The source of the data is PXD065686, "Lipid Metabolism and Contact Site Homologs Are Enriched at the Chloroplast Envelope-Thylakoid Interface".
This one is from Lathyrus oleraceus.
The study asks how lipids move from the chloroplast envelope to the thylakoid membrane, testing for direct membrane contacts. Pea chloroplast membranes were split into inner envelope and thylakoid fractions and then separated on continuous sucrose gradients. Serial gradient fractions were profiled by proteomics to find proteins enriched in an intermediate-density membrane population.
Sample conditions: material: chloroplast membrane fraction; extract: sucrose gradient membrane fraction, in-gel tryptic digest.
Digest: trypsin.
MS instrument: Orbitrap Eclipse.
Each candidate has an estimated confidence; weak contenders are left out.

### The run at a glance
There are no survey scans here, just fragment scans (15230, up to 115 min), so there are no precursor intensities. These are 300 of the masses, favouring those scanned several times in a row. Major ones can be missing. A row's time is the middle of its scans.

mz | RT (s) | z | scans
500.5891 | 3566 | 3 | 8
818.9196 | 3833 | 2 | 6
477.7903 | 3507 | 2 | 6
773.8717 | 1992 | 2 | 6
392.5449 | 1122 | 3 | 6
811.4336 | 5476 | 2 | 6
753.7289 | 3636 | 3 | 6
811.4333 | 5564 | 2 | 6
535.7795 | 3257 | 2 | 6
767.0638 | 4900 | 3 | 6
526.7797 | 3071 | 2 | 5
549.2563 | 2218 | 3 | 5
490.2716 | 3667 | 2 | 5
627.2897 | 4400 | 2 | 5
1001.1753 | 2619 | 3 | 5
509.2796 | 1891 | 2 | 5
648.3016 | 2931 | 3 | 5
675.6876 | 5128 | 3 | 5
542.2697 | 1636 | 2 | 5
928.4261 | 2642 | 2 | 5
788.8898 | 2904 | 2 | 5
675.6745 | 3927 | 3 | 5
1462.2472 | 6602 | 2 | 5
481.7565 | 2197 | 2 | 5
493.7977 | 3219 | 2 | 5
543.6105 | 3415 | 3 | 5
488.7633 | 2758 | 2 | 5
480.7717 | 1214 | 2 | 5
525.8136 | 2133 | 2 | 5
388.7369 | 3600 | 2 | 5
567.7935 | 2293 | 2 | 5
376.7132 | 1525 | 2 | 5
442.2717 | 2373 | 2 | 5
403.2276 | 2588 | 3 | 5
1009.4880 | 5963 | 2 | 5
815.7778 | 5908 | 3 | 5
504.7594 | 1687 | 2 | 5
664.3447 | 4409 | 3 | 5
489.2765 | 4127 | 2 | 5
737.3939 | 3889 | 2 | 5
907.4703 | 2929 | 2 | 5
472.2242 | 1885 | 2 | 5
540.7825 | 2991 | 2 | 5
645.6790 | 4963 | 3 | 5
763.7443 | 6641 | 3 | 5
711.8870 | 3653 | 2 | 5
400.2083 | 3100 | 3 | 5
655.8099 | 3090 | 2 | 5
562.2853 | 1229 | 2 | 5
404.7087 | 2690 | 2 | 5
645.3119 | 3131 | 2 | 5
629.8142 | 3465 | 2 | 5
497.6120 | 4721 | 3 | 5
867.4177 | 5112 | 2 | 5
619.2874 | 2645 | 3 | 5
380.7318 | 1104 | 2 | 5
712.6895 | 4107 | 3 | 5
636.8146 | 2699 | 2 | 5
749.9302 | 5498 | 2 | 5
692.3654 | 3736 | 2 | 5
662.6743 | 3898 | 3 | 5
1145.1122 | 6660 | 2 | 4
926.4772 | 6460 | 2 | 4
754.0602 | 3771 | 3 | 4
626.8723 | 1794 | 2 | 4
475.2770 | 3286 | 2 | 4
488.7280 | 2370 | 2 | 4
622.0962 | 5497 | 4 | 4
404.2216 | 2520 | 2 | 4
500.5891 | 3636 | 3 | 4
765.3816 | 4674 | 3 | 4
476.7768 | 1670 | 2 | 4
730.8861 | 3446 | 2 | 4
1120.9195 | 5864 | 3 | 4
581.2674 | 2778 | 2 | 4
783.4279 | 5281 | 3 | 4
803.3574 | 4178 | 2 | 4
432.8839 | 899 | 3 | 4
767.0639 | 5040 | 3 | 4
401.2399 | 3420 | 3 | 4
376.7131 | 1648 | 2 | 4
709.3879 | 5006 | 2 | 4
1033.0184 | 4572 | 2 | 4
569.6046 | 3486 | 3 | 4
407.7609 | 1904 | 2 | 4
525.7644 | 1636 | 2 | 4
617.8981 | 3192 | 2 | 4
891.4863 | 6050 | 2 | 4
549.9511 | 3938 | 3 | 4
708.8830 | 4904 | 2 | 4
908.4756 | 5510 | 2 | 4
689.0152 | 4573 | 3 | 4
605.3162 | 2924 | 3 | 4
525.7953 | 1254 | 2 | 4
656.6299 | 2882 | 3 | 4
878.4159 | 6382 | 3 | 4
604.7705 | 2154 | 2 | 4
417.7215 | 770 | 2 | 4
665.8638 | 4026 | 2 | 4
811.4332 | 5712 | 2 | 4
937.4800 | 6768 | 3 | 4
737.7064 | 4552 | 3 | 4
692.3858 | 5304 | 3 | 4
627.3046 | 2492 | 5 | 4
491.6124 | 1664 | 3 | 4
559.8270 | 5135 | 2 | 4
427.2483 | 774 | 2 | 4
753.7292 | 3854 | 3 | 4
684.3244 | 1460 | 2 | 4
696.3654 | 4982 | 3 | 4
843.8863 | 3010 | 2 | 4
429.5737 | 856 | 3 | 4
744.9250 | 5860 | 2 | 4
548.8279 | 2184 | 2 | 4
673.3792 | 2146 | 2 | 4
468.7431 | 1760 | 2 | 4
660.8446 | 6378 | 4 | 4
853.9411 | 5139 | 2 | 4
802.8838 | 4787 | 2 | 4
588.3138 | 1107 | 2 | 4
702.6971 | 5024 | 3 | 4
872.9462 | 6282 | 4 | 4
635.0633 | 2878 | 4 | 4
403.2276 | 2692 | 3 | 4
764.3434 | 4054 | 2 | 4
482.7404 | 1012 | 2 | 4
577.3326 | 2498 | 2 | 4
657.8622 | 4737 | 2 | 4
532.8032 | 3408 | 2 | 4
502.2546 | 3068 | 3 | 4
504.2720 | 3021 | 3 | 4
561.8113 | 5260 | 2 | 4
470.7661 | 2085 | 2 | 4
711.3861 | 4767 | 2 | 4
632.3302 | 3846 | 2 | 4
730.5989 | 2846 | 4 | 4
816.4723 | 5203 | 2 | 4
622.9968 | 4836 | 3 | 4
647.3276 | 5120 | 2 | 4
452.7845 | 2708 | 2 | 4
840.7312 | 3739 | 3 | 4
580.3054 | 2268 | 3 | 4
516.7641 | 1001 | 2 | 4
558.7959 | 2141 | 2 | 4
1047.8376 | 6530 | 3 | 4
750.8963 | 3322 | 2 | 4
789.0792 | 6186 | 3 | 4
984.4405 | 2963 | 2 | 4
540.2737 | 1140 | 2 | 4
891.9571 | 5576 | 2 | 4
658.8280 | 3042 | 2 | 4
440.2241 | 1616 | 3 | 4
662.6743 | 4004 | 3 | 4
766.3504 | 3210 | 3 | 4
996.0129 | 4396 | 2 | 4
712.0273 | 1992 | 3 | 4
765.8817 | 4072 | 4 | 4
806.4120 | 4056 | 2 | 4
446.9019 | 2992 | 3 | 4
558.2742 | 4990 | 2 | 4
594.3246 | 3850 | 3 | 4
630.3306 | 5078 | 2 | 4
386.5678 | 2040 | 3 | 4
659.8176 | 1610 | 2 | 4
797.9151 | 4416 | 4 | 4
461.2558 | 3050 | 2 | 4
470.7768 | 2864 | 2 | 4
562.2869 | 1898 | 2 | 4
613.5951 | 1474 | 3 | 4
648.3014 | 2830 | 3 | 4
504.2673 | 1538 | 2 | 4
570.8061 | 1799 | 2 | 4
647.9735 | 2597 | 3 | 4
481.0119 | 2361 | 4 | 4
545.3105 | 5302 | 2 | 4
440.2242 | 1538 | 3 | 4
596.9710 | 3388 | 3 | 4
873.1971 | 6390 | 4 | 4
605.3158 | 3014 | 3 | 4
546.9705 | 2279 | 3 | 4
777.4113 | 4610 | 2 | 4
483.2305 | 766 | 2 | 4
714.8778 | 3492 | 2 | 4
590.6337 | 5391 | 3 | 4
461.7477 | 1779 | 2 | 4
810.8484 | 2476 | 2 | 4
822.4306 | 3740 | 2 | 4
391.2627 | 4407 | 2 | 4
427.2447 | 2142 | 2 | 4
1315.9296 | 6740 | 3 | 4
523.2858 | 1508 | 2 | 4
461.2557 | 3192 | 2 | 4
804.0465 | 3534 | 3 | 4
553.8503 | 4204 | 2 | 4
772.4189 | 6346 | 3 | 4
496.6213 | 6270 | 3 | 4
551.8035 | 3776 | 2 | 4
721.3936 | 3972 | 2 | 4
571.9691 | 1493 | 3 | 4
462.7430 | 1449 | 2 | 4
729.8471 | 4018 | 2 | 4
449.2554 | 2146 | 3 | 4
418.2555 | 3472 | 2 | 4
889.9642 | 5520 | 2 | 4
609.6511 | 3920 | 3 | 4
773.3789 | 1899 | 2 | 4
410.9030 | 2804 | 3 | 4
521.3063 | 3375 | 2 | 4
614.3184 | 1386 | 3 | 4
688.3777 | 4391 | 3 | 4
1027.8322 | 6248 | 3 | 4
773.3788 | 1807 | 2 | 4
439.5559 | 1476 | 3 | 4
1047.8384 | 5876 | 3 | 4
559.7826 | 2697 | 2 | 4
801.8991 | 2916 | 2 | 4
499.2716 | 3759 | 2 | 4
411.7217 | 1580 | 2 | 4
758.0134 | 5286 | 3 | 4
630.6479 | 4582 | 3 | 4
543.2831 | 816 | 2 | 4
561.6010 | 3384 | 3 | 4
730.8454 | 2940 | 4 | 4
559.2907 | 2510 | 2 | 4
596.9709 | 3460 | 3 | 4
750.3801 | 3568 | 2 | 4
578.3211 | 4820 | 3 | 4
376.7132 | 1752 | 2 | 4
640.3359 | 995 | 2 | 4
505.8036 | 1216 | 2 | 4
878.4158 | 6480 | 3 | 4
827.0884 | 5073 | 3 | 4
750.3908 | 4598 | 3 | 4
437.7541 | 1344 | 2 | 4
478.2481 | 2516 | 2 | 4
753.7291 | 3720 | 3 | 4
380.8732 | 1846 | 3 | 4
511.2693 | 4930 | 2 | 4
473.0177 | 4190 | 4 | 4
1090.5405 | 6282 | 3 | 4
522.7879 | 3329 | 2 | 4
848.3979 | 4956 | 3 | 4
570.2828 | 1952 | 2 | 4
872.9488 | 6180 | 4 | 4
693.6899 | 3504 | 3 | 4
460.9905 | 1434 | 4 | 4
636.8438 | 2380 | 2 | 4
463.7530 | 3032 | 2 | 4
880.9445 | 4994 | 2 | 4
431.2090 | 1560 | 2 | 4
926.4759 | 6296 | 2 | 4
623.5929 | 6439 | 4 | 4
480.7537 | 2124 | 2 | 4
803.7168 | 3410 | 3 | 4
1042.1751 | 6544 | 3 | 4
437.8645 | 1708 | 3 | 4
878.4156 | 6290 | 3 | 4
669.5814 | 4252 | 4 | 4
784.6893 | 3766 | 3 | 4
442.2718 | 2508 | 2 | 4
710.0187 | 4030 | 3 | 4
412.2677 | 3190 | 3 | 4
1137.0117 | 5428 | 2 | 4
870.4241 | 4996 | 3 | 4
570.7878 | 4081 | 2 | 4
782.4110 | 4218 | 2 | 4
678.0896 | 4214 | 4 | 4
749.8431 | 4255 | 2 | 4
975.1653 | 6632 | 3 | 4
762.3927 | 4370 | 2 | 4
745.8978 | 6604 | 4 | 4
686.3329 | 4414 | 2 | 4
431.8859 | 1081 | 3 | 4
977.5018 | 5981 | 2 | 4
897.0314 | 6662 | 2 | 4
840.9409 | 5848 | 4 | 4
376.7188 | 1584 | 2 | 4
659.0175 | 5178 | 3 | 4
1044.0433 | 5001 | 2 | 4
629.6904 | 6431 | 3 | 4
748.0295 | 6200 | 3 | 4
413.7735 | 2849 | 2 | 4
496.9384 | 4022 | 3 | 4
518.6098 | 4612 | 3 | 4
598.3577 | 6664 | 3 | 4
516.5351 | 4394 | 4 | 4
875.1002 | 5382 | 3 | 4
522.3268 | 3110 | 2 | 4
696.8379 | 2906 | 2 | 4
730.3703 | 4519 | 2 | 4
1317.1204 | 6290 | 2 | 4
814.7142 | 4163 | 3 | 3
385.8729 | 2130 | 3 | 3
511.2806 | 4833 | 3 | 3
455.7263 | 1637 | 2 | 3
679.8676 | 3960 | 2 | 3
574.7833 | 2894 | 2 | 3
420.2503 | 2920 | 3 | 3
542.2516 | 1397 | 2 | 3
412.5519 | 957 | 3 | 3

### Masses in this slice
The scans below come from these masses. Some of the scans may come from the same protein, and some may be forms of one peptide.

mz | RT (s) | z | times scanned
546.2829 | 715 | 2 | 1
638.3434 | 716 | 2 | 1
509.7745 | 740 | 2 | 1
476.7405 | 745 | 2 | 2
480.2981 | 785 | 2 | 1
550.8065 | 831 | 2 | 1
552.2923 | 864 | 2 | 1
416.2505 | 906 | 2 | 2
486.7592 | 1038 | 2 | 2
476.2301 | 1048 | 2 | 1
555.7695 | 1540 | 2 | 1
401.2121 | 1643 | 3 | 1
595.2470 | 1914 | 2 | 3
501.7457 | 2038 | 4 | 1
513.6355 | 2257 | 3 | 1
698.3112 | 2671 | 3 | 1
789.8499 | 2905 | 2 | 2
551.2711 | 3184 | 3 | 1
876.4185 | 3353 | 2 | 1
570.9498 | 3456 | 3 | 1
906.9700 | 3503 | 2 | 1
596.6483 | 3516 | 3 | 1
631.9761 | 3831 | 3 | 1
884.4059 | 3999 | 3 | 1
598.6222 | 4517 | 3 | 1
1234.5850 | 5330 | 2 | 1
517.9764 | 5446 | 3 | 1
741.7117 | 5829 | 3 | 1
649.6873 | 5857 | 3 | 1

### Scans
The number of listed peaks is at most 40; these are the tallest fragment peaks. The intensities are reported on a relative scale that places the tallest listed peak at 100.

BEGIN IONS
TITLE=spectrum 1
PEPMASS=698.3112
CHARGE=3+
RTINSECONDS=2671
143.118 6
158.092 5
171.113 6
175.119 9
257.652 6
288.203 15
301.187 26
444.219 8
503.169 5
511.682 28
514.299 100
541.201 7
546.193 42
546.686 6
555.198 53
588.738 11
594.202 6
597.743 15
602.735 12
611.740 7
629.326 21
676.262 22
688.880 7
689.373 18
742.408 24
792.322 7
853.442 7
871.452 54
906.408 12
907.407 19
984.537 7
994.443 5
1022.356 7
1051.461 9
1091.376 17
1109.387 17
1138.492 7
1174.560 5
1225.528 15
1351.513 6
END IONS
Ion assignments: 158.092 y1-NH3, 175.119 y1, 257.652 y4++, 288.203 y2, 503.169 b9-NH3++, 511.682 b9++, 514.299 y4, 546.193 b10-H2O++, 546.686 b10-NH3++, 555.198 b10++, 602.735 b11-H2O++, 611.740 b11++, 629.326 y5, 676.262 b12++, 742.408 y6, 853.442 y7-H2O, 871.452 y7, 984.537 y8, 994.443 y17-H2O++, 1022.356 b9, 1091.376 b10-H2O, 1109.387 b10, 1351.513 b12
Proposed peptide: SSNHNHDDDSIEIDPELR
Chance of being right: 0.90
Protein: Uncharacterized protein (KIW84_076220, A0A9D4VXI3)

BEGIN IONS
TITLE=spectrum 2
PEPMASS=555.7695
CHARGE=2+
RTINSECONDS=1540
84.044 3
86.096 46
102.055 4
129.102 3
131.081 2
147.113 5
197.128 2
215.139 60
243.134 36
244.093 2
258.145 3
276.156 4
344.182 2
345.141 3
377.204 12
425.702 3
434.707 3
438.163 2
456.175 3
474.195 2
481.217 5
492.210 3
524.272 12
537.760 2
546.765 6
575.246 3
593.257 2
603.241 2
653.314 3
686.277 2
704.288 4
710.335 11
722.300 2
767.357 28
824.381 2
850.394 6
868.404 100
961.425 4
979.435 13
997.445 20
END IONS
Ion assignments: 84.044 imm(E-H2O), 86.096 imm(L/I), 102.055 imm(E), 129.102 y1-H2O, 147.113 y1, 215.139 a2, 243.134 b2, 244.093 internal-GGE, 258.145 y2-H2O, 276.156 y2, 344.182 b3, 345.141 internal-ETGG, 377.204 y3, 425.702 y8-H2O++, 434.707 y8++, 524.272 y4, 546.765 p-H2O++, 653.314 y5, 710.335 y6, 767.357 y7, 850.394 y8-H2O, 868.404 y8, 979.435 y9-H2O, 997.445 y9
Proposed peptide: IETGGEFTEK
Chance of being right: 0.99
Protein: Uroporphyrin-III C-methyltransferase (KIW84_071672, A0A9D4VL64)

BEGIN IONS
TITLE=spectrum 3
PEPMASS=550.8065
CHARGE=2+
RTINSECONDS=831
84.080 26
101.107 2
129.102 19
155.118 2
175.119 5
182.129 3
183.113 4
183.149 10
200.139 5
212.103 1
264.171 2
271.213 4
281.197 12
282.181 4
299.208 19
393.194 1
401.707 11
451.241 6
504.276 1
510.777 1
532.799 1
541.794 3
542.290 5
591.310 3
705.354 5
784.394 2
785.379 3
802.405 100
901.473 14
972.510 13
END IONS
Ion assignments: 84.080 imm(K-NH3), 101.107 a1, 175.119 y1, 182.129 b2-H2O, 183.113 b2-NH3, 200.139 b2, 212.103 internal-PN, 271.213 a3, 281.197 b3-H2O, 282.181 b3-NH3, 299.208 b3, 393.194 y7-NH3++, 401.707 y7++, 451.241 y8++, 504.276 y4, 542.290 p-NH3++, 591.310 y5, 705.354 y6, 784.394 y7-H2O, 785.379 y7-NH3, 802.405 y7, 901.473 y8, 972.510 y9
Proposed peptide: KAVPNSSLER
Chance of being right: 0.99
Protein: Large ribosomal subunit protein uL14c (rpl14, D5MAM6)

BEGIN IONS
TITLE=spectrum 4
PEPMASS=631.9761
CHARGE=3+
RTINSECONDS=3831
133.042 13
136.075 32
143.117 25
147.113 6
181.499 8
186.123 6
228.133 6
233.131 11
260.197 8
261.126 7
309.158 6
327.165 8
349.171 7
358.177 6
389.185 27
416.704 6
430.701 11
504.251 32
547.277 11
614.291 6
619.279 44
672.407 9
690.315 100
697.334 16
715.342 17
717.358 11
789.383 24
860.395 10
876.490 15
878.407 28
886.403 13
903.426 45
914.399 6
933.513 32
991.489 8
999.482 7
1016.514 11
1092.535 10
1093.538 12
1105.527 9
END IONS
Ion assignments: 136.075 imm(Y), 228.133 internal-LN, 233.131 a2, 261.126 b2, 309.158 internal-PQT-H2O, 327.165 internal-PQT, 389.185 b3, 504.251 y5, 614.291 b5, 619.279 y6, 690.315 y7, 697.334 b6-H2O, 715.342 b6, 717.358 internal-PQTYLN, 789.383 y8, 860.395 b7-H2O, 878.407 b7, 886.403 y9-NH3, 903.426 y9, 991.489 b8, 999.482 y10-NH3, 1016.514 y10, 1105.527 b9
Proposed peptide: M[Oxidation]IQPQTYLNVADNSGAR
Chance of being right: 0.99
Protein: Large ribosomal subunit protein uL14c (rpl14, D5MAM6)
Another precursor seems to contribute: GLC[Carbamidomethyl]GGFNNAILK [z=2] - 147.113 y1, 260.197 y2, 672.407 y6, 876.490 y8, 933.513 y9, 1093.538 y10

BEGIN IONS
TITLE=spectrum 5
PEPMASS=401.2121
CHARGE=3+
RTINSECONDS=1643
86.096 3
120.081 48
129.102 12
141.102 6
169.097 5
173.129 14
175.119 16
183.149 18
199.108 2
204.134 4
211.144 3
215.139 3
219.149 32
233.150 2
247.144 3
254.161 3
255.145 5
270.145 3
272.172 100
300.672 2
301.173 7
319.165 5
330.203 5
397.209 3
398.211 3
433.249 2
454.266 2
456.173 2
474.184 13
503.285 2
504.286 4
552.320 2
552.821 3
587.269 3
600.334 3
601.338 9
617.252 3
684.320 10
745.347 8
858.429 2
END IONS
Ion assignments: 86.096 imm(L/I), 120.081 imm(F), 175.119 y1, 183.149 internal-PI-CO, 211.144 internal-PI, 219.149 a2, 247.144 b2, 254.161 y2-H2O, 255.145 y2-NH3, 272.172 y2, 319.165 y8+++, 454.266 internal-PIKD, 474.184 internal-KDDD, 617.252 y5, 684.320 internal-PIKDDD, 745.347 y6, 858.429 y7
Proposed peptide: FVPIKDDDPR
Chance of being right: 0.99
Protein: Uncharacterized protein (KIW84_064907, A0A9D4WBH7)

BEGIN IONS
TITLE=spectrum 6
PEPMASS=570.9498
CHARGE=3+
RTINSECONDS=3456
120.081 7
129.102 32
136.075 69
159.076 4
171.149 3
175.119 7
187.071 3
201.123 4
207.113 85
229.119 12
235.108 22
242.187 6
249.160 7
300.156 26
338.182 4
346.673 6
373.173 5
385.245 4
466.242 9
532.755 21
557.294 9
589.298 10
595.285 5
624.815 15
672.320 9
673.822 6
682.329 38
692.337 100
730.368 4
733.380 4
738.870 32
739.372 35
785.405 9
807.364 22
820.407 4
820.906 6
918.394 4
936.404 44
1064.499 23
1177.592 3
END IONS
Ion assignments: 136.075 imm(Y), 159.076 internal-DA-CO, 175.119 y1, 187.071 internal-DA, 201.123 internal-ID-CO, 207.113 a2, 229.119 internal-ID, 235.108 b2, 242.187 internal-LK, 300.156 internal-IDA, 338.182 y2, 346.673 y5++, 373.173 internal-KED, 466.242 y3, 532.755 y8++, 589.298 y9++, 595.285 y4, 624.815 y10++, 673.822 y11-NH3++, 682.329 y11++, 692.337 y5, 738.870 y12++, 739.372 y12++ isotope, 807.364 y6, 820.407 y13++, 820.906 y13++ isotope, 918.394 y7-H2O, 936.404 y7, 1064.499 y8, 1177.592 y9
Proposed peptide: AYIDALKEDPEQYR
Chance of being right: 0.99
Protein: Protein THYLAKOID FORMATION1 (KIW84_075194, A0A9D5A1L5) (or a close relative)

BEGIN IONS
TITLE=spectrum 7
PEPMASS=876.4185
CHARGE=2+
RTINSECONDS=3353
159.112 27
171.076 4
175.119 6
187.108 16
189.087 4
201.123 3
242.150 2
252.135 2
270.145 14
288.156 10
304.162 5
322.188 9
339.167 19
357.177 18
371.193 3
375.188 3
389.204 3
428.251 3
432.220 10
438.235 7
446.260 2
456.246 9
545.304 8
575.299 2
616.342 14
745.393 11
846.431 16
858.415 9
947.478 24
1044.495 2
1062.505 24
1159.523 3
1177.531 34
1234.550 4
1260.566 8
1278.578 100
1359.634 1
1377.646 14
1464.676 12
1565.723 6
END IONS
Ion assignments: 159.112 a2, 171.076 internal-TS-H2O, 175.119 y1, 187.108 b2, 189.087 internal-TS, 201.123 internal-VT, 242.150 internal-LQ, 270.145 b3-H2O, 288.156 b3, 304.162 y2, 357.177 b4-H2O, 371.193 internal-LQE, 375.188 b4, 389.204 internal-TSVT, 432.220 y3, 456.246 b5-H2O, 545.304 y4, 575.299 b6, 616.342 y5, 846.431 y7, 947.478 y8, 1044.495 y9-H2O, 1062.505 y9, 1159.523 y10-H2O, 1177.531 y10, 1260.566 y11-H2O, 1278.578 y11, 1359.634 y12-H2O, 1377.646 y12, 1464.676 y13, 1565.723 y14
Proposed peptide: SVTSVTDDTTEALQER
Chance of being right: 0.99
Protein: K(+) efflux antiporter 2 (KIW84_045189, A0A9D4XHX9)

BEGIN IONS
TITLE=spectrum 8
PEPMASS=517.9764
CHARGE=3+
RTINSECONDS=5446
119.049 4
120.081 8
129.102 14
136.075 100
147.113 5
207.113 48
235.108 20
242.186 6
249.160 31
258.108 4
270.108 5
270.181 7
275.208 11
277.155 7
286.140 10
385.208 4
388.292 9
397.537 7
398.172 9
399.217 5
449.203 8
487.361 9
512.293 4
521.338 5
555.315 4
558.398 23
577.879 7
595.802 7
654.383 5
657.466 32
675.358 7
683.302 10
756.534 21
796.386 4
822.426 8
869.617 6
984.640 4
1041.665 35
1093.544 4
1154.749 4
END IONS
Ion assignments: 129.102 y1-H2O, 136.075 imm(Y), 147.113 y1, 207.113 a2, 235.108 b2, 242.186 internal-IK, 249.160 internal-YI-CO, 270.181 internal-VVA, 275.208 y2, 277.155 internal-YI, 286.140 internal-IGD, 385.208 internal-GDIV, 388.292 y3, 398.172 b3, 449.203 internal-YIGD, 487.361 y4, 521.338 y10++, 558.398 y5, 577.879 y11++, 657.466 y6, 683.302 b6, 756.534 y7, 796.386 b7, 869.617 y8, 984.640 y9, 1041.665 y10, 1154.749 y11
Proposed peptide: YAYIGDIVVAVIKK
Chance of being right: 0.99
Protein: Large ribosomal subunit protein uL14c (rpl14, D5MAM6)

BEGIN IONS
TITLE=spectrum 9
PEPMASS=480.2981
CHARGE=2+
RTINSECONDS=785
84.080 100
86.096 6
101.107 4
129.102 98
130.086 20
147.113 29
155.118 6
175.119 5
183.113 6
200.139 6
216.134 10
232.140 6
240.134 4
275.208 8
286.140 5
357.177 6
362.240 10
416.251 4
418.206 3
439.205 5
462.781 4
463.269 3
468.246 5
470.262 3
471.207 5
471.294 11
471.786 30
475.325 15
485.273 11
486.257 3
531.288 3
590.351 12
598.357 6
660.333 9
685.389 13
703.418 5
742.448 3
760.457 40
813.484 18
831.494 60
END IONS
Ion assignments: 84.080 imm(K-NH3), 86.096 imm(L/I), 101.107 a1, 129.102 y1-H2O, 130.086 y1-NH3, 147.113 y1, 183.113 b2-NH3, 200.139 b2, 216.134 internal-SK, 240.134 b3-NH3, 275.208 y2, 286.140 internal-GID, 357.177 internal-AGID, 362.240 y3, 416.251 y8++, 468.246 b5-NH3, 471.294 p-H2O++, 471.786 p-NH3++, 475.325 y4, 485.273 b5, 590.351 y5, 598.357 b6, 685.389 b7, 742.448 y7-H2O, 760.457 y7, 813.484 b8, 831.494 y8
Proposed peptide: KAGIDLSKK
Chance of being right: 0.99
Protein: Large ribosomal subunit protein bL28c (KIW84_063292, A0A9D4W7A5)

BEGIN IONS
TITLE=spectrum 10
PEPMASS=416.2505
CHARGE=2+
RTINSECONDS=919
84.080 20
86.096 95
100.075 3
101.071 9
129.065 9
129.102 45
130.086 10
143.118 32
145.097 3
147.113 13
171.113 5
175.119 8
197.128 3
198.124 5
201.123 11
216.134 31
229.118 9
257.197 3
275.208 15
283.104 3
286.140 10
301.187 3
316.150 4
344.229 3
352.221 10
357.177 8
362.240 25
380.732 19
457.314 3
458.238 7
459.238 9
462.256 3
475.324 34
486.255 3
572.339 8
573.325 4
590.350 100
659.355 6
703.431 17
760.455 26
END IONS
Compared with scan 9, the neutral mass is about 128.10 Da lighter. Recurring here: scan 9's y1, y2, y3, y4, y5 and y7. Shifted by that mass: scan 9's b5 to 357.177 (b4 here).
Ion assignments: 84.080 imm(K-NH3), 86.096 imm(L/I), 101.071 a2, 129.065 b2, 129.102 y1-H2O, 130.086 y1-NH3, 143.118 internal-GI-CO, 147.113 y1, 171.113 internal-GI, 198.124 internal-SK-H2O, 201.123 internal-LS, 216.134 internal-SK, 229.118 internal-ID, 257.197 y2-H2O, 275.208 y2, 286.140 internal-GID, 316.150 internal-DLS, 344.229 y3-H2O, 352.221 y6++, 357.177 b4, 362.240 y3, 380.732 y7++, 457.314 y4-H2O, 475.324 y4, 572.339 y5-H2O, 573.325 y5-NH3, 590.350 y5, 703.431 y6, 760.455 y7
Proposed peptide: AGIDLSKK
Chance of being right: 0.99
Protein: Large ribosomal subunit protein bL28c (KIW84_063292, A0A9D4W7A5)

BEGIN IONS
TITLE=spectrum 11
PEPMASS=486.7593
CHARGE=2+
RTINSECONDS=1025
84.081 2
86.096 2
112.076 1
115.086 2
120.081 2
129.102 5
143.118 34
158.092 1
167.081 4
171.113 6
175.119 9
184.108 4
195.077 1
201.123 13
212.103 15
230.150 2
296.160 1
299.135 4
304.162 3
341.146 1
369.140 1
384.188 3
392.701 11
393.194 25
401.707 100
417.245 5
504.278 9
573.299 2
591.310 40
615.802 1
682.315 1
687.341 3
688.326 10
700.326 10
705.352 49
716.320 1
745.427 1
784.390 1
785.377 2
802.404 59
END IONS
Compared with scan 3, the neutral mass is about 128.09 Da lighter. Shared peaks include scan 3's y1, y4, y5, y6, y7 and y7++. Shifted by that mass: that scan's b3 to 171.113 (b2 here).
Ion assignments: 86.096 imm(L/I), 143.118 a2, 158.092 y1-NH3, 171.113 b2, 175.119 y1, 184.108 internal-PN-CO, 201.123 internal-SL, 212.103 internal-PN, 296.160 y5++, 299.135 internal-PNS, 304.162 y2, 392.701 y7-H2O++, 393.194 y7-NH3++, 401.707 y7++, 417.245 y3, 504.278 y4, 573.299 y5-H2O, 591.310 y5, 687.341 y6-H2O, 688.326 y6-NH3, 705.352 y6, 784.390 y7-H2O, 785.377 y7-NH3, 802.404 y7
Proposed peptide: AVPNSSLER
Chance of being right: 0.99
Protein: Large ribosomal subunit protein uL14c (rpl14, D5MAM6)

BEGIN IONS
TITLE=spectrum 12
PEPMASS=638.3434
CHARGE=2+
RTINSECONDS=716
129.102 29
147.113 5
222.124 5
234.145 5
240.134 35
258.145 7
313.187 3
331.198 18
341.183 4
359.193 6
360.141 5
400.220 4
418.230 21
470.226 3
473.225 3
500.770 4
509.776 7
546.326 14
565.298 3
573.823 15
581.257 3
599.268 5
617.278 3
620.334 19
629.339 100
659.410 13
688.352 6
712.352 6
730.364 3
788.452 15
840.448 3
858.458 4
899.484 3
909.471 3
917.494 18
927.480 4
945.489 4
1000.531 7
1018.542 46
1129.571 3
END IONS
Ion assignments: 129.102 y1-H2O, 147.113 y1, 234.145 y2, 240.134 b2-H2O, 258.145 b2, 313.187 y3-H2O, 331.198 y3, 341.183 b3-H2O, 359.193 b3, 360.141 internal-TEE, 400.220 y4-H2O, 418.230 y4, 470.226 b4-H2O, 473.225 internal-TEEI, 500.770 y9-H2O++, 509.776 y9++, 546.326 y5, 573.823 y10++, 599.268 b5-H2O, 617.278 b5, 629.339 p-H2O++, 659.410 y6, 712.352 b6-H2O, 730.364 b6, 788.452 y7, 840.448 b7-H2O, 858.458 b7, 899.484 y8-H2O, 917.494 y8, 927.480 b8-H2O, 945.489 b8, 1000.531 y9-H2O, 1018.542 y9, 1129.571 b10
Proposed peptide: EKTEEIKSPSK
Chance of being right: 0.99
Protein: DUF1279 domain-containing protein (KIW84_074367, A0A9D4VSM0)

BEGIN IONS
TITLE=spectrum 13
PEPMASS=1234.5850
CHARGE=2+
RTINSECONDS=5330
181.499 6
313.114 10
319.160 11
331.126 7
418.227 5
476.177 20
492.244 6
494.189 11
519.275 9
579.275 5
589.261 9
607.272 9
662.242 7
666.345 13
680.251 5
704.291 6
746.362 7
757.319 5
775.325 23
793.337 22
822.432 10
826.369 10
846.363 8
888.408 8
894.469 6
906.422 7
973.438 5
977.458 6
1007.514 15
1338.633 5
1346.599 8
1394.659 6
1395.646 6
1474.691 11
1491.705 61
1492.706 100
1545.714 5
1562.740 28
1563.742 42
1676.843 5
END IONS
Ion assignments: 313.114 b4-H2O, 319.160 y3, 331.126 b4, 418.227 y4, 476.177 b5-H2O, 494.189 b5, 519.275 y5, 579.275 a6, 589.261 b6-H2O, 607.272 b6, 666.345 y6, 704.291 b7-H2O, 746.362 y16++, 775.325 b8-H2O, 793.337 b8, 822.432 y8, 888.408 b9-H2O, 906.422 b9, 977.458 b10, 1007.514 y10, 1394.659 y15, 1474.691 y16-NH3, 1491.705 y16, 1492.706 y16 isotope, 1545.714 y17-NH3, 1562.740 y17, 1563.742 y17 isotope
Proposed peptide: DGGTYIDAIAPGGSADNAGVFTVGDK
Chance of being right: 0.99
Protein: Uroporphyrin-III C-methyltransferase (KIW84_071672, A0A9D4VL64)

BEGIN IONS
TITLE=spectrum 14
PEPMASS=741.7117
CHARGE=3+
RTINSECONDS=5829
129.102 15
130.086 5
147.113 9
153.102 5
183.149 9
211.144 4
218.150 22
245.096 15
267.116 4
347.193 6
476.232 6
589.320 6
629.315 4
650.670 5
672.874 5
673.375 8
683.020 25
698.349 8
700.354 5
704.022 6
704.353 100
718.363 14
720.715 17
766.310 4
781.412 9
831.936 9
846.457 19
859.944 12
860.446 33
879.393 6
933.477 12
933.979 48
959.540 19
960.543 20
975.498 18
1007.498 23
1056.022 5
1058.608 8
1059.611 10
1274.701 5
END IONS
Ion assignments: 129.102 y1-H2O, 130.086 y1-NH3, 147.113 y1, 183.149 a2, 211.144 b2, 218.150 y2, 347.193 y3, 476.232 y4, 589.320 y5, 672.874 y12++, 673.375 y12++ isotope, 700.354 y6-H2O, 704.022 y19+++, 718.363 y6, 846.457 y7, 859.944 y16++, 879.393 b8, 933.477 y17++, 959.540 y8, 960.543 y8 isotope, 1058.608 y9, 1059.611 y9 isotope
Proposed peptide: LPM[Oxidation]FGTTDASQVLKELEEAK
Chance of being right: 0.99
Protein: a variant or close relative of Ribulose bisphosphate carboxylase small subunit, chloroplastic 3 (RBCS.3A, P07689)

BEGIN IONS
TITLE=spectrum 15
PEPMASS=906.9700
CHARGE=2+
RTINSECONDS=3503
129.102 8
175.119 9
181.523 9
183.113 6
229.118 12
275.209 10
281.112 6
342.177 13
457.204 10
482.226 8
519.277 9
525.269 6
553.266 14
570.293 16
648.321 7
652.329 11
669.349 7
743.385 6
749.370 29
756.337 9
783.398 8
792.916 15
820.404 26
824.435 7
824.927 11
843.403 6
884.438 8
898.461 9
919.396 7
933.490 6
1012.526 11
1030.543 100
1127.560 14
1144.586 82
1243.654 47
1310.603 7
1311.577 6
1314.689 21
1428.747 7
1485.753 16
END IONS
Ion assignments: 129.102 y1-H2O, 229.118 b2, 275.209 y2, 342.177 internal-VGNA, 482.226 b5-NH3, 519.277 y4, 553.266 b6-NH3, 570.293 b6, 648.321 y5, 652.329 b7-NH3, 669.349 b7, 743.385 y14++, 749.370 y6, 783.398 b8, 792.916 y15++, 820.404 y7, 898.461 p-NH3++, 933.490 y8, 1012.526 y9-H2O, 1030.543 y9, 1127.560 y10-NH3, 1144.586 y10, 1243.654 y11, 1314.689 y12, 1428.747 y13, 1485.753 y14
Proposed peptide: LDVGNAVNPLATEEDKK
Chance of being right: 0.99
Protein: superoxide dismutase (KIW84_061360, A0A9D5A6Q2)

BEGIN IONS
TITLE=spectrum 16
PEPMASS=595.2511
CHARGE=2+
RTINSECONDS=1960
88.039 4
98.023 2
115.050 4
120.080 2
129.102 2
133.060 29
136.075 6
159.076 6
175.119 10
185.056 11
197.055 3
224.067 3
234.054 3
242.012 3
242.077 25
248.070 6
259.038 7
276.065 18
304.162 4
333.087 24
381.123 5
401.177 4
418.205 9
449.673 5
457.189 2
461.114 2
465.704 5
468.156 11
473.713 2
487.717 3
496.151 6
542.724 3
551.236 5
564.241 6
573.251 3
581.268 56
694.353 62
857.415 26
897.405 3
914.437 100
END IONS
Ion assignments: 88.039 a1, 136.075 imm(Y), 175.119 y1, 248.070 a2, 276.065 b2, 304.162 y2, 333.087 b3, 381.123 internal-C[Carbamidomethyl]GY, 401.177 y3-NH3, 418.205 y3, 468.156 a4, 496.151 b4, 564.241 y4-NH3, 581.268 y4, 694.353 y5, 857.415 y6, 897.405 y7-NH3, 914.437 y7
Proposed peptide: DC[Carbamidomethyl]GYIYNER
Chance of being right: 0.99
Protein: Rubredoxin-like domain-containing protein (KIW84_051811, A0A9D4WN23)

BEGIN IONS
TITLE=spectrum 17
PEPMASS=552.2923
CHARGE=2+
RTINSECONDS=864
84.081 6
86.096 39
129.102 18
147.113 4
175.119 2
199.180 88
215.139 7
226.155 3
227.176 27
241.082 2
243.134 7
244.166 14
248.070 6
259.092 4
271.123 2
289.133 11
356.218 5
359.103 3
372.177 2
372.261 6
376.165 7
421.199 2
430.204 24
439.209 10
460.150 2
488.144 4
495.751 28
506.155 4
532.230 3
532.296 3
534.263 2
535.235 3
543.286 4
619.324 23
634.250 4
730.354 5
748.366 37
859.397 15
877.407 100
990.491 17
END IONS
Ion assignments: 84.081 imm(K-NH3), 86.096 imm(L/I), 129.102 y1-H2O, 147.113 y1, 199.180 a2, 215.139 internal-LE-CO, 226.155 y2-H2O, 227.176 b2, 241.082 internal-EE-H2O, 243.134 internal-LE, 244.166 y2, 248.070 internal-SC[Carbamidomethyl], 259.092 internal-EE, 289.133 internal-C[Carbamidomethyl]K, 356.218 b3, 372.177 internal-LEE, 372.261 y3, 376.165 internal-SC[Carbamidomethyl]K, 430.204 y7-H2O++, 439.209 y7++, 495.751 y8++, 506.155 internal-EESC[Carbamidomethyl], 532.296 y4, 543.286 p-H2O++, 619.324 y5, 730.354 y6-H2O, 748.366 y6, 859.397 y7-H2O, 877.407 y7, 990.491 y8
Proposed peptide: LLEESC[Carbamidomethyl]KPK
Chance of being right: 0.99
Protein: Complex III subunit VI (KIW84_015778, A0A9D5BRH8)

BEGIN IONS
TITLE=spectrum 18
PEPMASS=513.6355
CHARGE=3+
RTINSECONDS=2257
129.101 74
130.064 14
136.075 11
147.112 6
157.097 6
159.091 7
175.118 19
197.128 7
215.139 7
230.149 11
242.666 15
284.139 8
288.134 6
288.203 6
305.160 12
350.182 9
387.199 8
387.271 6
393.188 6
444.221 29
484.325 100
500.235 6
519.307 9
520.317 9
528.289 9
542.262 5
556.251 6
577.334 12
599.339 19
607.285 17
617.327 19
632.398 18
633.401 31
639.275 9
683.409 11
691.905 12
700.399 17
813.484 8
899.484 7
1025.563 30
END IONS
Ion assignments: 129.101 a2, 157.097 b2, 175.118 y1, 197.128 internal-PV, 215.139 internal-LT, 230.149 a3, 242.666 y4++, 288.203 y2, 387.271 y3, 484.325 y4, 528.289 b10++, 577.334 y10++, 691.905 y12++, 700.399 y6, 813.484 y7, 1025.563 y9
Proposed peptide: GVTKKPDLTDPVLR
Chance of being right: 0.99
Protein: Cytochrome b6-f complex subunit 4 (petD, P06527)

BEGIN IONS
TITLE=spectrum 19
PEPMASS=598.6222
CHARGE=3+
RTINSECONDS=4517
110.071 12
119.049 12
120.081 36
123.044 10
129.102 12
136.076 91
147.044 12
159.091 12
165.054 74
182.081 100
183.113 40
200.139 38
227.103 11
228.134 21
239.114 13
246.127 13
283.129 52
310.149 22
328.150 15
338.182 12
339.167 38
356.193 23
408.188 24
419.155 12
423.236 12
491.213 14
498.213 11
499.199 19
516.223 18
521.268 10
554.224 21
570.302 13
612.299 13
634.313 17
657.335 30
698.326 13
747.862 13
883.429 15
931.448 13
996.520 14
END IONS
Ion assignments: 110.071 imm(H), 120.081 imm(F), 136.076 imm(Y), 182.081 y1, 200.139 a2, 227.103 internal-PE, 228.134 b2, 239.114 internal-HT, 283.129 y2, 310.149 internal-AHT, 328.150 internal-TPE, 338.182 b3-H2O, 339.167 b3-NH3, 356.193 b3, 423.236 internal-IAHT, 491.213 y4-H2O, 498.213 b4-H2O, 499.199 b4-NH3, 516.223 b4, 634.313 b11-H2O++, 698.326 b6-H2O, 747.862 b13-NH3++, 931.448 y8
Proposed peptide: QVQC[Carbamidomethyl]ISFIAHTPETY
Chance of being right: 0.90
Protein: a variant or close relative of Ribulose bisphosphate carboxylase small subunit, chloroplastic 3 (RBCS.3A, P07689)

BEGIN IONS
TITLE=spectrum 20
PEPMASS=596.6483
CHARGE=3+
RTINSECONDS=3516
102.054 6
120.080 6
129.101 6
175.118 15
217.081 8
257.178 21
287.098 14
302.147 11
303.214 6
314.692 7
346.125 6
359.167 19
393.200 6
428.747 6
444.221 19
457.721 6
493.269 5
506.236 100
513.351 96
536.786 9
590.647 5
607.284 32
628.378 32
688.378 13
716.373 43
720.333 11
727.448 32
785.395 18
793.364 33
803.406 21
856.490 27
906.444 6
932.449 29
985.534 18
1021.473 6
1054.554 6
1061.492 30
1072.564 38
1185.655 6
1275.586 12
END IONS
Ion assignments: 102.054 imm(E), 120.080 imm(F), 175.118 y1, 217.081 internal-SE, 257.178 y4++, 302.147 b5++, 303.214 y2, 314.692 y5++, 346.125 internal-SEE, 359.167 b3, 393.200 b7-H2O++, 428.747 y7++, 457.721 b8-H2O++, 493.269 y8++, 506.236 b4, 513.351 y4, 536.786 y9++, 590.647 p-H2O+++, 628.378 y5, 688.378 a6, 716.373 b6, 727.448 y6, 785.395 b7-H2O, 803.406 b7, 856.490 y7, 932.449 b8, 985.534 y8, 1054.554 y9-H2O, 1061.492 b9, 1072.564 y9, 1185.655 y10, 1275.586 b11
Proposed peptide: RSDFPLSEEVDPIKR
Chance of being right: 0.99
Protein: Uncharacterized protein (KIW84_031725, A0A9D4XRE4)

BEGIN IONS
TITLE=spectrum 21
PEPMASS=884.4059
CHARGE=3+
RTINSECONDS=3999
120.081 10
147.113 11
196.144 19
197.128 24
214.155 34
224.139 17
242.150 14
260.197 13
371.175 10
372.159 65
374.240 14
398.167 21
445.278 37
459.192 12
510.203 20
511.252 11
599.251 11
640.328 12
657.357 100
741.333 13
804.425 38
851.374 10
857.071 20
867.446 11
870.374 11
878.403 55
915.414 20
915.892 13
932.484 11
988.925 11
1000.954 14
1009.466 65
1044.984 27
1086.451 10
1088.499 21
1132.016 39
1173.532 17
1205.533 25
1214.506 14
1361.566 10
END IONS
Ion assignments: 120.081 imm(F), 147.113 y1, 214.155 a2, 224.139 b2-H2O, 242.150 b2, 260.197 y2, 371.175 b3-H2O, 372.159 b3-NH3, 374.240 y3, 398.167 internal-PDAN, 445.278 y4, 459.192 b4-NH3, 511.252 internal-PDANL, 640.328 y6-NH3, 657.357 y6, 741.333 internal-PWRGED, 804.425 y7, 878.403 p-H2O+++, 915.892 b16-NH3++, 932.484 y8, 988.925 b17-H2O++, 1000.954 y17-NH3++, 1009.466 y17++, 1044.984 y18++, 1088.499 y19++, 1132.016 y20++, 1173.532 y21-CH4SO++, 1205.533 y21++
Proposed peptide: QLM[Oxidation]SSAPWRGEDESEQFPDANLK
Chance of being right: 0.99
Protein: Uncharacterized protein (KIW84_076220, A0A9D4VXI3)

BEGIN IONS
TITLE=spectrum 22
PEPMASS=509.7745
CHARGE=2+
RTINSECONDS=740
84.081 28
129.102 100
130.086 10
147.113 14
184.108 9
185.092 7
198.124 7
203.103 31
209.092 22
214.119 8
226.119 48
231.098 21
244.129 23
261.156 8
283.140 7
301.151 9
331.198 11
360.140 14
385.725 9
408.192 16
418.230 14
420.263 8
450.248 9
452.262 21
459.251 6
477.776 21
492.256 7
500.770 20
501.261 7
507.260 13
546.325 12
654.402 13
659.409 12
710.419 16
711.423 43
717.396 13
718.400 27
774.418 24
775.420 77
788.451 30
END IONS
Against scan 12, the neutral mass is about 257.14 Da lighter. The peaks in common include that scan's y1, y3, y4, y5, y6 and y7. Shifted by that mass: scan 12's b5 to 360.140 (b3 here).
Ion assignments: 84.081 imm(K-NH3), 129.102 y1-H2O, 130.086 y1-NH3, 147.113 y1, 203.103 a2, 231.098 b2, 331.198 y3, 360.140 b3, 385.725 y7-H2O++, 418.230 y4, 450.248 y8-H2O++, 459.251 y8++, 500.770 p-H2O++, 501.261 p-NH3++, 546.325 y5, 659.409 y6, 788.451 y7
Proposed peptide: TEEIKSPSK
Chance of being right: 0.99
Protein: DUF1279 domain-containing protein (KIW84_074367, A0A9D4VSM0)
Another precursor seems to contribute: DKGPIVM[Oxidation]NK [z=2] - 244.129 b2, 261.156 y2, 301.151 b3, 408.192 y3, 507.260 y4, 717.396 y6, 774.418 y7

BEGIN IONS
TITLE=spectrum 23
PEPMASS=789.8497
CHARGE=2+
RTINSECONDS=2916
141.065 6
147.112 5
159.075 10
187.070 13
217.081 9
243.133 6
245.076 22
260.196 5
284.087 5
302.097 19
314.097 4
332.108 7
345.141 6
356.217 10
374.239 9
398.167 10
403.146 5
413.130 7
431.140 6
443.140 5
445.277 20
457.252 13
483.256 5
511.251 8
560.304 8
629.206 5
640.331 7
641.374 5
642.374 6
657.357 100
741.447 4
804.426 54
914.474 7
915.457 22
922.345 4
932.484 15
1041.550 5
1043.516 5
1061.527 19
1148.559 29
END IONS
Compared with scan 21, the neutral mass is about 1072.51 Da lighter. Recurring here: that scan's y1, y2, y3, y4, y6, y7 and y8.
Ion assignments: 147.112 y1, 159.075 a2, 187.070 b2, 217.081 internal-ES, 245.076 internal-ED, 260.196 y2, 284.087 b3-H2O, 302.097 b3, 314.097 internal-DES-H2O, 332.108 internal-DES, 345.141 internal-SEQ, 374.239 y3, 398.167 internal-PDAN, 403.146 a4, 413.130 b4-H2O, 431.140 b4, 445.277 y4, 511.251 internal-PDANL, 560.304 y5, 629.206 b6-H2O, 640.331 y6-NH3, 657.357 y6, 804.426 y7, 914.474 y8-H2O, 915.457 y8-NH3, 922.345 b8, 932.484 y8, 1043.516 y9-H2O, 1061.527 y9, 1148.559 y10
Proposed peptide: GEDESEQFPDANLK
Chance of being right: 0.99
Protein: Uncharacterized protein (KIW84_076220, A0A9D4VXI3)

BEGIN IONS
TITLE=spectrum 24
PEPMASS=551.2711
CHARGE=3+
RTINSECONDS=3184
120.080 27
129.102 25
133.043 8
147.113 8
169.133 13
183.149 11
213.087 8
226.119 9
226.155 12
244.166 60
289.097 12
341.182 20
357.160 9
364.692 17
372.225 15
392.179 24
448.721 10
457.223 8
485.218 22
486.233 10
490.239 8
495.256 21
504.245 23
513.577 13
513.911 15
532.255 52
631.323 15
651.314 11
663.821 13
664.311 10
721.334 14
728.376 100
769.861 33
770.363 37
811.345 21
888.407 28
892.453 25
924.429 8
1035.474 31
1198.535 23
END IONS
Ion assignments: 120.080 imm(F), 129.102 y1-H2O, 133.043 imm(C(cam)), 147.113 y1, 183.149 a2, 213.087 internal-PD, 226.119 internal-GAP, 226.155 y2-H2O, 244.166 y2, 289.097 internal-C[Carbamidomethyl]GA, 341.182 internal-PDK, 357.160 internal-C[Carbamidomethyl]PV, 364.692 y7++, 372.225 y4, 485.218 internal-PVC[Carbamidomethyl]GA, 504.245 internal-PDKY, 513.577 y13+++, 513.911 y13+++ isotope, 532.255 y5, 631.323 y6, 651.314 internal-PDKYF, 663.821 y11++, 721.334 y12++, 728.376 y7, 769.861 y13++, 770.363 y13++ isotope, 811.345 internal-PDKYFC[Carbamidomethyl], 888.407 y8, 924.429 b7, 1035.474 y9, 1198.535 y10
Proposed peptide: LPDKYFC[Carbamidomethyl]PVC[Carbamidomethyl]GAPK
Chance of being right: 0.99
Protein: Rubredoxin-like domain-containing protein (KIW84_051811, A0A9D4WN23)

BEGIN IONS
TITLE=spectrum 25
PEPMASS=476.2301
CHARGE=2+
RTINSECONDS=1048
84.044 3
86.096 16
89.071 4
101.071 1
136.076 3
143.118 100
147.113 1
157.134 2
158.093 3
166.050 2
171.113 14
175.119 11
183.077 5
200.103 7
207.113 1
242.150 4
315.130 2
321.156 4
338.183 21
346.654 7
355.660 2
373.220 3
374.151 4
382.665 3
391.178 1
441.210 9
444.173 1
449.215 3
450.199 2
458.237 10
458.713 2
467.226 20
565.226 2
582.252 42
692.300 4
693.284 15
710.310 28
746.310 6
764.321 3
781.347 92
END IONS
Ion assignments: 84.044 imm(E-H2O), 86.096 imm(L/I), 101.071 imm(Q), 136.076 imm(Y), 143.118 a2, 158.093 y1-NH3, 171.113 b2, 175.119 y1, 200.103 internal-AQ, 242.150 b3, 315.130 internal-AQD, 321.156 y2-NH3, 338.183 y2, 346.654 y5-H2O++, 355.660 y5++, 382.665 y6-NH3++, 391.178 y6++, 444.173 internal-AQDE, 449.215 y3-H2O, 450.199 y3-NH3, 467.226 y3, 565.226 y4-NH3, 582.252 y4, 692.300 y5-H2O, 693.284 y5-NH3, 710.310 y5, 764.321 y6-NH3, 781.347 y6
Proposed peptide: GIAQDEYR
Chance of being right: 0.99
Protein: Uncharacterized protein (KIW84_013192, A0A9D5BJP3)

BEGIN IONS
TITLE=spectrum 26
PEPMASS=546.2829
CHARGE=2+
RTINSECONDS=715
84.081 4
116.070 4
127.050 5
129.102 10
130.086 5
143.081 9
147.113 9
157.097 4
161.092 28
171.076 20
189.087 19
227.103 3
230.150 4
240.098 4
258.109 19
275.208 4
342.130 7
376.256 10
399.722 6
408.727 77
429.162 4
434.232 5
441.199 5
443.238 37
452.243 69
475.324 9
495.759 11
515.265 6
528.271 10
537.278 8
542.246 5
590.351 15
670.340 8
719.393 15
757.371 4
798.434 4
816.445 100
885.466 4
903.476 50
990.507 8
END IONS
Ion assignments: 84.081 imm(K-NH3), 129.102 y1-H2O, 130.086 y1-NH3, 147.113 y1, 161.092 a2, 171.076 b2-H2O, 189.087 b2, 227.103 internal-PE, 230.150 internal-TK, 258.109 b3-H2O, 275.208 y2, 342.130 internal-PED, 376.256 y3, 399.722 y7-H2O++, 408.727 y7++, 429.162 internal-SPED, 441.199 internal-PEDV, 443.238 y8-H2O++, 452.243 y8++, 475.324 y4, 495.759 y9++, 537.278 p-H2O++, 542.246 internal-PEDVT, 590.351 y5, 670.340 internal-PEDVTK, 719.393 y6, 798.434 y7-H2O, 816.445 y7, 885.466 y8-H2O, 903.476 y8, 990.507 y9
Proposed peptide: TSSPEDVTKK
Chance of being right: 0.99
Protein: DUF1279 domain-containing protein (KIW84_074367, A0A9D4VSM0)

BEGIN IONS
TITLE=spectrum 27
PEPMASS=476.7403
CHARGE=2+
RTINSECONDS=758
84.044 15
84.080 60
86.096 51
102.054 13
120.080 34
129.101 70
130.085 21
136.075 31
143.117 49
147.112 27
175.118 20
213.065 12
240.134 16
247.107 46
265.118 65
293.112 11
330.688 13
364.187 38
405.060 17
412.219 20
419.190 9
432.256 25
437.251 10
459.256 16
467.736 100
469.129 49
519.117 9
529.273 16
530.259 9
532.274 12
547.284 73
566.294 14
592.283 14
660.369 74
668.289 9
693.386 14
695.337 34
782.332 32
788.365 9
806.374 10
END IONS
Ion assignments: 84.044 imm(E-H2O), 84.080 imm(K-NH3), 86.096 imm(L/I), 102.054 a1, 129.101 y1-H2O, 130.085 y1-NH3, 136.075 imm(Y), 147.112 y1, 265.118 a2, 293.112 b2, 330.688 y5++, 412.219 y6++, 432.256 y3, 467.736 p-H2O++, 529.273 y4-H2O, 530.259 y4-NH3, 547.284 y4, 660.369 y5, 788.365 b6-H2O, 806.374 b6
Proposed peptide: EYIDREK
Chance of being right: 0.98
Protein: Protein THYLAKOID FORMATION1 (KIW84_075194, A0A9D5A1L5)

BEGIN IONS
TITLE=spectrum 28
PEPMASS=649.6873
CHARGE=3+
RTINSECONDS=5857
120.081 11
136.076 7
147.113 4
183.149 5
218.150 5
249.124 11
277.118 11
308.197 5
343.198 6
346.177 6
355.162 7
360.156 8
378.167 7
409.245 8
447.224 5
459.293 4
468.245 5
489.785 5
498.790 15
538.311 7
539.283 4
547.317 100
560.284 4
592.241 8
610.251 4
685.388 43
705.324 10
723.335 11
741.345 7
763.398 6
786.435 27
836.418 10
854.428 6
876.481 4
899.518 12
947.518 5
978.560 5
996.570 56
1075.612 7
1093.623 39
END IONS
Ion assignments: 120.081 imm(F), 136.076 imm(Y), 147.113 y1, 218.150 y2, 249.124 a2, 277.118 b2, 308.197 internal-LPP, 343.198 y6++, 355.162 internal-PEQ, 360.156 b3-H2O, 378.167 b3, 409.245 internal-PPLT, 459.293 y4, 468.245 internal-PEQL, 489.785 y9-H2O++, 498.790 y9++, 538.311 y10-H2O++, 539.283 internal-PEQLA, 547.317 y10++, 685.388 y6, 723.335 b6-H2O, 741.345 b6, 786.435 y7, 836.418 b7-H2O, 854.428 b7, 899.518 y8, 978.560 y9-H2O, 996.570 y9, 1075.612 y10-H2O, 1093.623 y10
Proposed peptide: FETLSYLPPLTPEQLAK
Chance of being right: 0.99
Protein: a variant or close relative of Ribulose bisphosphate carboxylase small subunit, chloroplastic 3 (RBCS.3A, P07689)

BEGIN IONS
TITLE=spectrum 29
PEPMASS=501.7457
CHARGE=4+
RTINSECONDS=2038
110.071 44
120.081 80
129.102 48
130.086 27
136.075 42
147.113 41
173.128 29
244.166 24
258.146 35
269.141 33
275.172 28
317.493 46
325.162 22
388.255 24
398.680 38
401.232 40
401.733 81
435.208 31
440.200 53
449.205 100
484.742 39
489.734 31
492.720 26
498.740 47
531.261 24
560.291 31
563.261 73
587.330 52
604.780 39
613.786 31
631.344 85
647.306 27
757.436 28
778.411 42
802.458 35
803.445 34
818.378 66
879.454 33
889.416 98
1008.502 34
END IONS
Ion assignments: 110.071 imm(H), 120.081 imm(F), 129.102 y1-H2O, 130.086 y1-NH3, 147.113 y1, 258.146 y2-NH3, 275.172 y2, 325.162 b7++, 388.255 y3, 398.680 b8++, 440.200 b9-H2O++, 449.205 b9++, 489.734 b10-H2O++, 498.740 b10++, 563.261 b11++, 604.780 b12-H2O++, 613.786 b12++, 631.344 y5, 778.411 y6, 879.454 y7, 1008.502 y8
Proposed peptide: HSGRPGGM[Oxidation]TVETFDQLQK
Chance of being right: 0.99
Protein: Large ribosomal subunit protein uL13c (KIW84_044098, A0A9D4XGX6)

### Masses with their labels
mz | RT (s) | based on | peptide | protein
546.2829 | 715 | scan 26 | TSSPEDVTKK | DUF1279 domain-containing protein (A0A9D4VSM0)
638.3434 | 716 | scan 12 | EKTEEIKSPSK | DUF1279 domain-containing protein (A0A9D4VSM0)
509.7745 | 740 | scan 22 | TEEIKSPSK | DUF1279 domain-containing protein (A0A9D4VSM0)
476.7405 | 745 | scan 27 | EYIDREK | Protein THYLAKOID FORMATION1 (A0A9D5A1L5)
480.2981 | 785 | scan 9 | KAGIDLSKK | Large ribosomal subunit protein bL28c (A0A9D4W7A5)
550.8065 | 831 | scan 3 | KAVPNSSLER | rpl14
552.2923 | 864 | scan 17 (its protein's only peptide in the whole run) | LLEESC[Carbamidomethyl]KPK | Complex III subunit VI (A0A9D5BRH8) (rests on one peptide)
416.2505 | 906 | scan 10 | AGIDLSKK | Large ribosomal subunit protein bL28c (A0A9D4W7A5)
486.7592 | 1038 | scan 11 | AVPNSSLER | rpl14
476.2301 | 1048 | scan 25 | GIAQDEYR | Uncharacterized protein (A0A9D5BJP3)
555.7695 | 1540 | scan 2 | IETGGEFTEK | Uroporphyrin-III C-methyltransferase (A0A9D4VL64)
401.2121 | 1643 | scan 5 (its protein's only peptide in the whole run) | FVPIKDDDPR | Uncharacterized protein (A0A9D4WBH7) (rests on one peptide)
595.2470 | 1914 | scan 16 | DC[Carbamidomethyl]GYIYNER | Rubredoxin-like domain-containing protein (A0A9D4WN23)
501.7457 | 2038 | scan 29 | HSGRPGGM[Oxidation]TVETFDQLQK | Large ribosomal subunit protein uL13c (A0A9D4XGX6)
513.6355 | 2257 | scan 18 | GVTKKPDLTDPVLR | petD
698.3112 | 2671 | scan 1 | SSNHNHDDDSIEIDPELR | Uncharacterized protein (A0A9D4VXI3)
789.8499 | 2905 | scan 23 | GEDESEQFPDANLK | Uncharacterized protein (A0A9D4VXI3)
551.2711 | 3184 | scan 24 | LPDKYFC[Carbamidomethyl]PVC[Carbamidomethyl]GAPK | Rubredoxin-like domain-containing protein (A0A9D4WN23)
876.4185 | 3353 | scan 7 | SVTSVTDDTTEALQER | K(+) efflux antiporter 2 (A0A9D4XHX9)
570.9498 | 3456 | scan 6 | AYIDALKEDPEQYR | Protein THYLAKOID FORMATION1 (A0A9D5A1L5) (or a close relative)
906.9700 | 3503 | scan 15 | LDVGNAVNPLATEEDKK | superoxide dismutase (A0A9D5A6Q2)
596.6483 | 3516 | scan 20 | RSDFPLSEEVDPIKR | Uncharacterized protein (A0A9D4XRE4)
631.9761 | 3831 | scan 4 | M[Oxidation]IQPQTYLNVADNSGAR | rpl14
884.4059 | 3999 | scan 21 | QLM[Oxidation]SSAPWRGEDESEQFPDANLK | Uncharacterized protein (A0A9D4VXI3)
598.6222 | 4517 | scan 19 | QVQC[Carbamidomethyl]ISFIAHTPETY | a variant or close relative of RBCS.3A
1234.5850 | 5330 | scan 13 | DGGTYIDAIAPGGSADNAGVFTVGDK | Uroporphyrin-III C-methyltransferase (A0A9D4VL64)
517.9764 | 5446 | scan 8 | YAYIGDIVVAVIKK | rpl14
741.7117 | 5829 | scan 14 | LPM[Oxidation]FGTTDASQVLKELEEAK | a variant or close relative of RBCS.3A
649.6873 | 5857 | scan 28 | FETLSYLPPLTPEQLAK | a variant or close relative of RBCS.3A

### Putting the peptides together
- Scans 1, 21 and 23: 3 peptides of Uncharacterized protein (KIW84_076220, A0A9D4VXI3). These scans cover residues 8-30 and 48-65 of its 135 residues.
- Scans 2 and 13: 2 peptides of Uroporphyrin-III C-methyltransferase (KIW84_071672, A0A9D4VL64). These scans cover residues 143-168 and 211-220 of its 373 residues.
- Scans 3, 4, 8 and 11: 4 peptides of Large ribosomal subunit protein uL14c (rpl14, D5MAM6). These scans cover residues 1-17 and 32-54 of its 122 residues.
- Scans 6 and 27: 2 peptides of Protein THYLAKOID FORMATION1 (KIW84_075194, A0A9D5A1L5). These scans cover residues 144-157 and 264-270 of its 288 residues. 1 of the peptides could also come from a close relative.
- Scans 9 and 10: 2 peptides of Large ribosomal subunit protein bL28c (KIW84_063292, A0A9D4W7A5). These scans cover residues 138-146 of its 146 residues.
- Scans 12, 22 and 26: 3 peptides of DUF1279 domain-containing protein (KIW84_074367, A0A9D4VSM0). These scans cover residues 45-65 of its 187 residues.
- Scans 14, 19 and 28: 3 peptides of Ribulose bisphosphate carboxylase small subunit, chloroplastic 3 (RBCS.3A, P07689) or of its close relatives.
- Scans 16 and 24: 2 peptides of Rubredoxin-like domain-containing protein (KIW84_051811, A0A9D4WN23). These scans cover residues 129-137 and 143-156 of its 215 residues.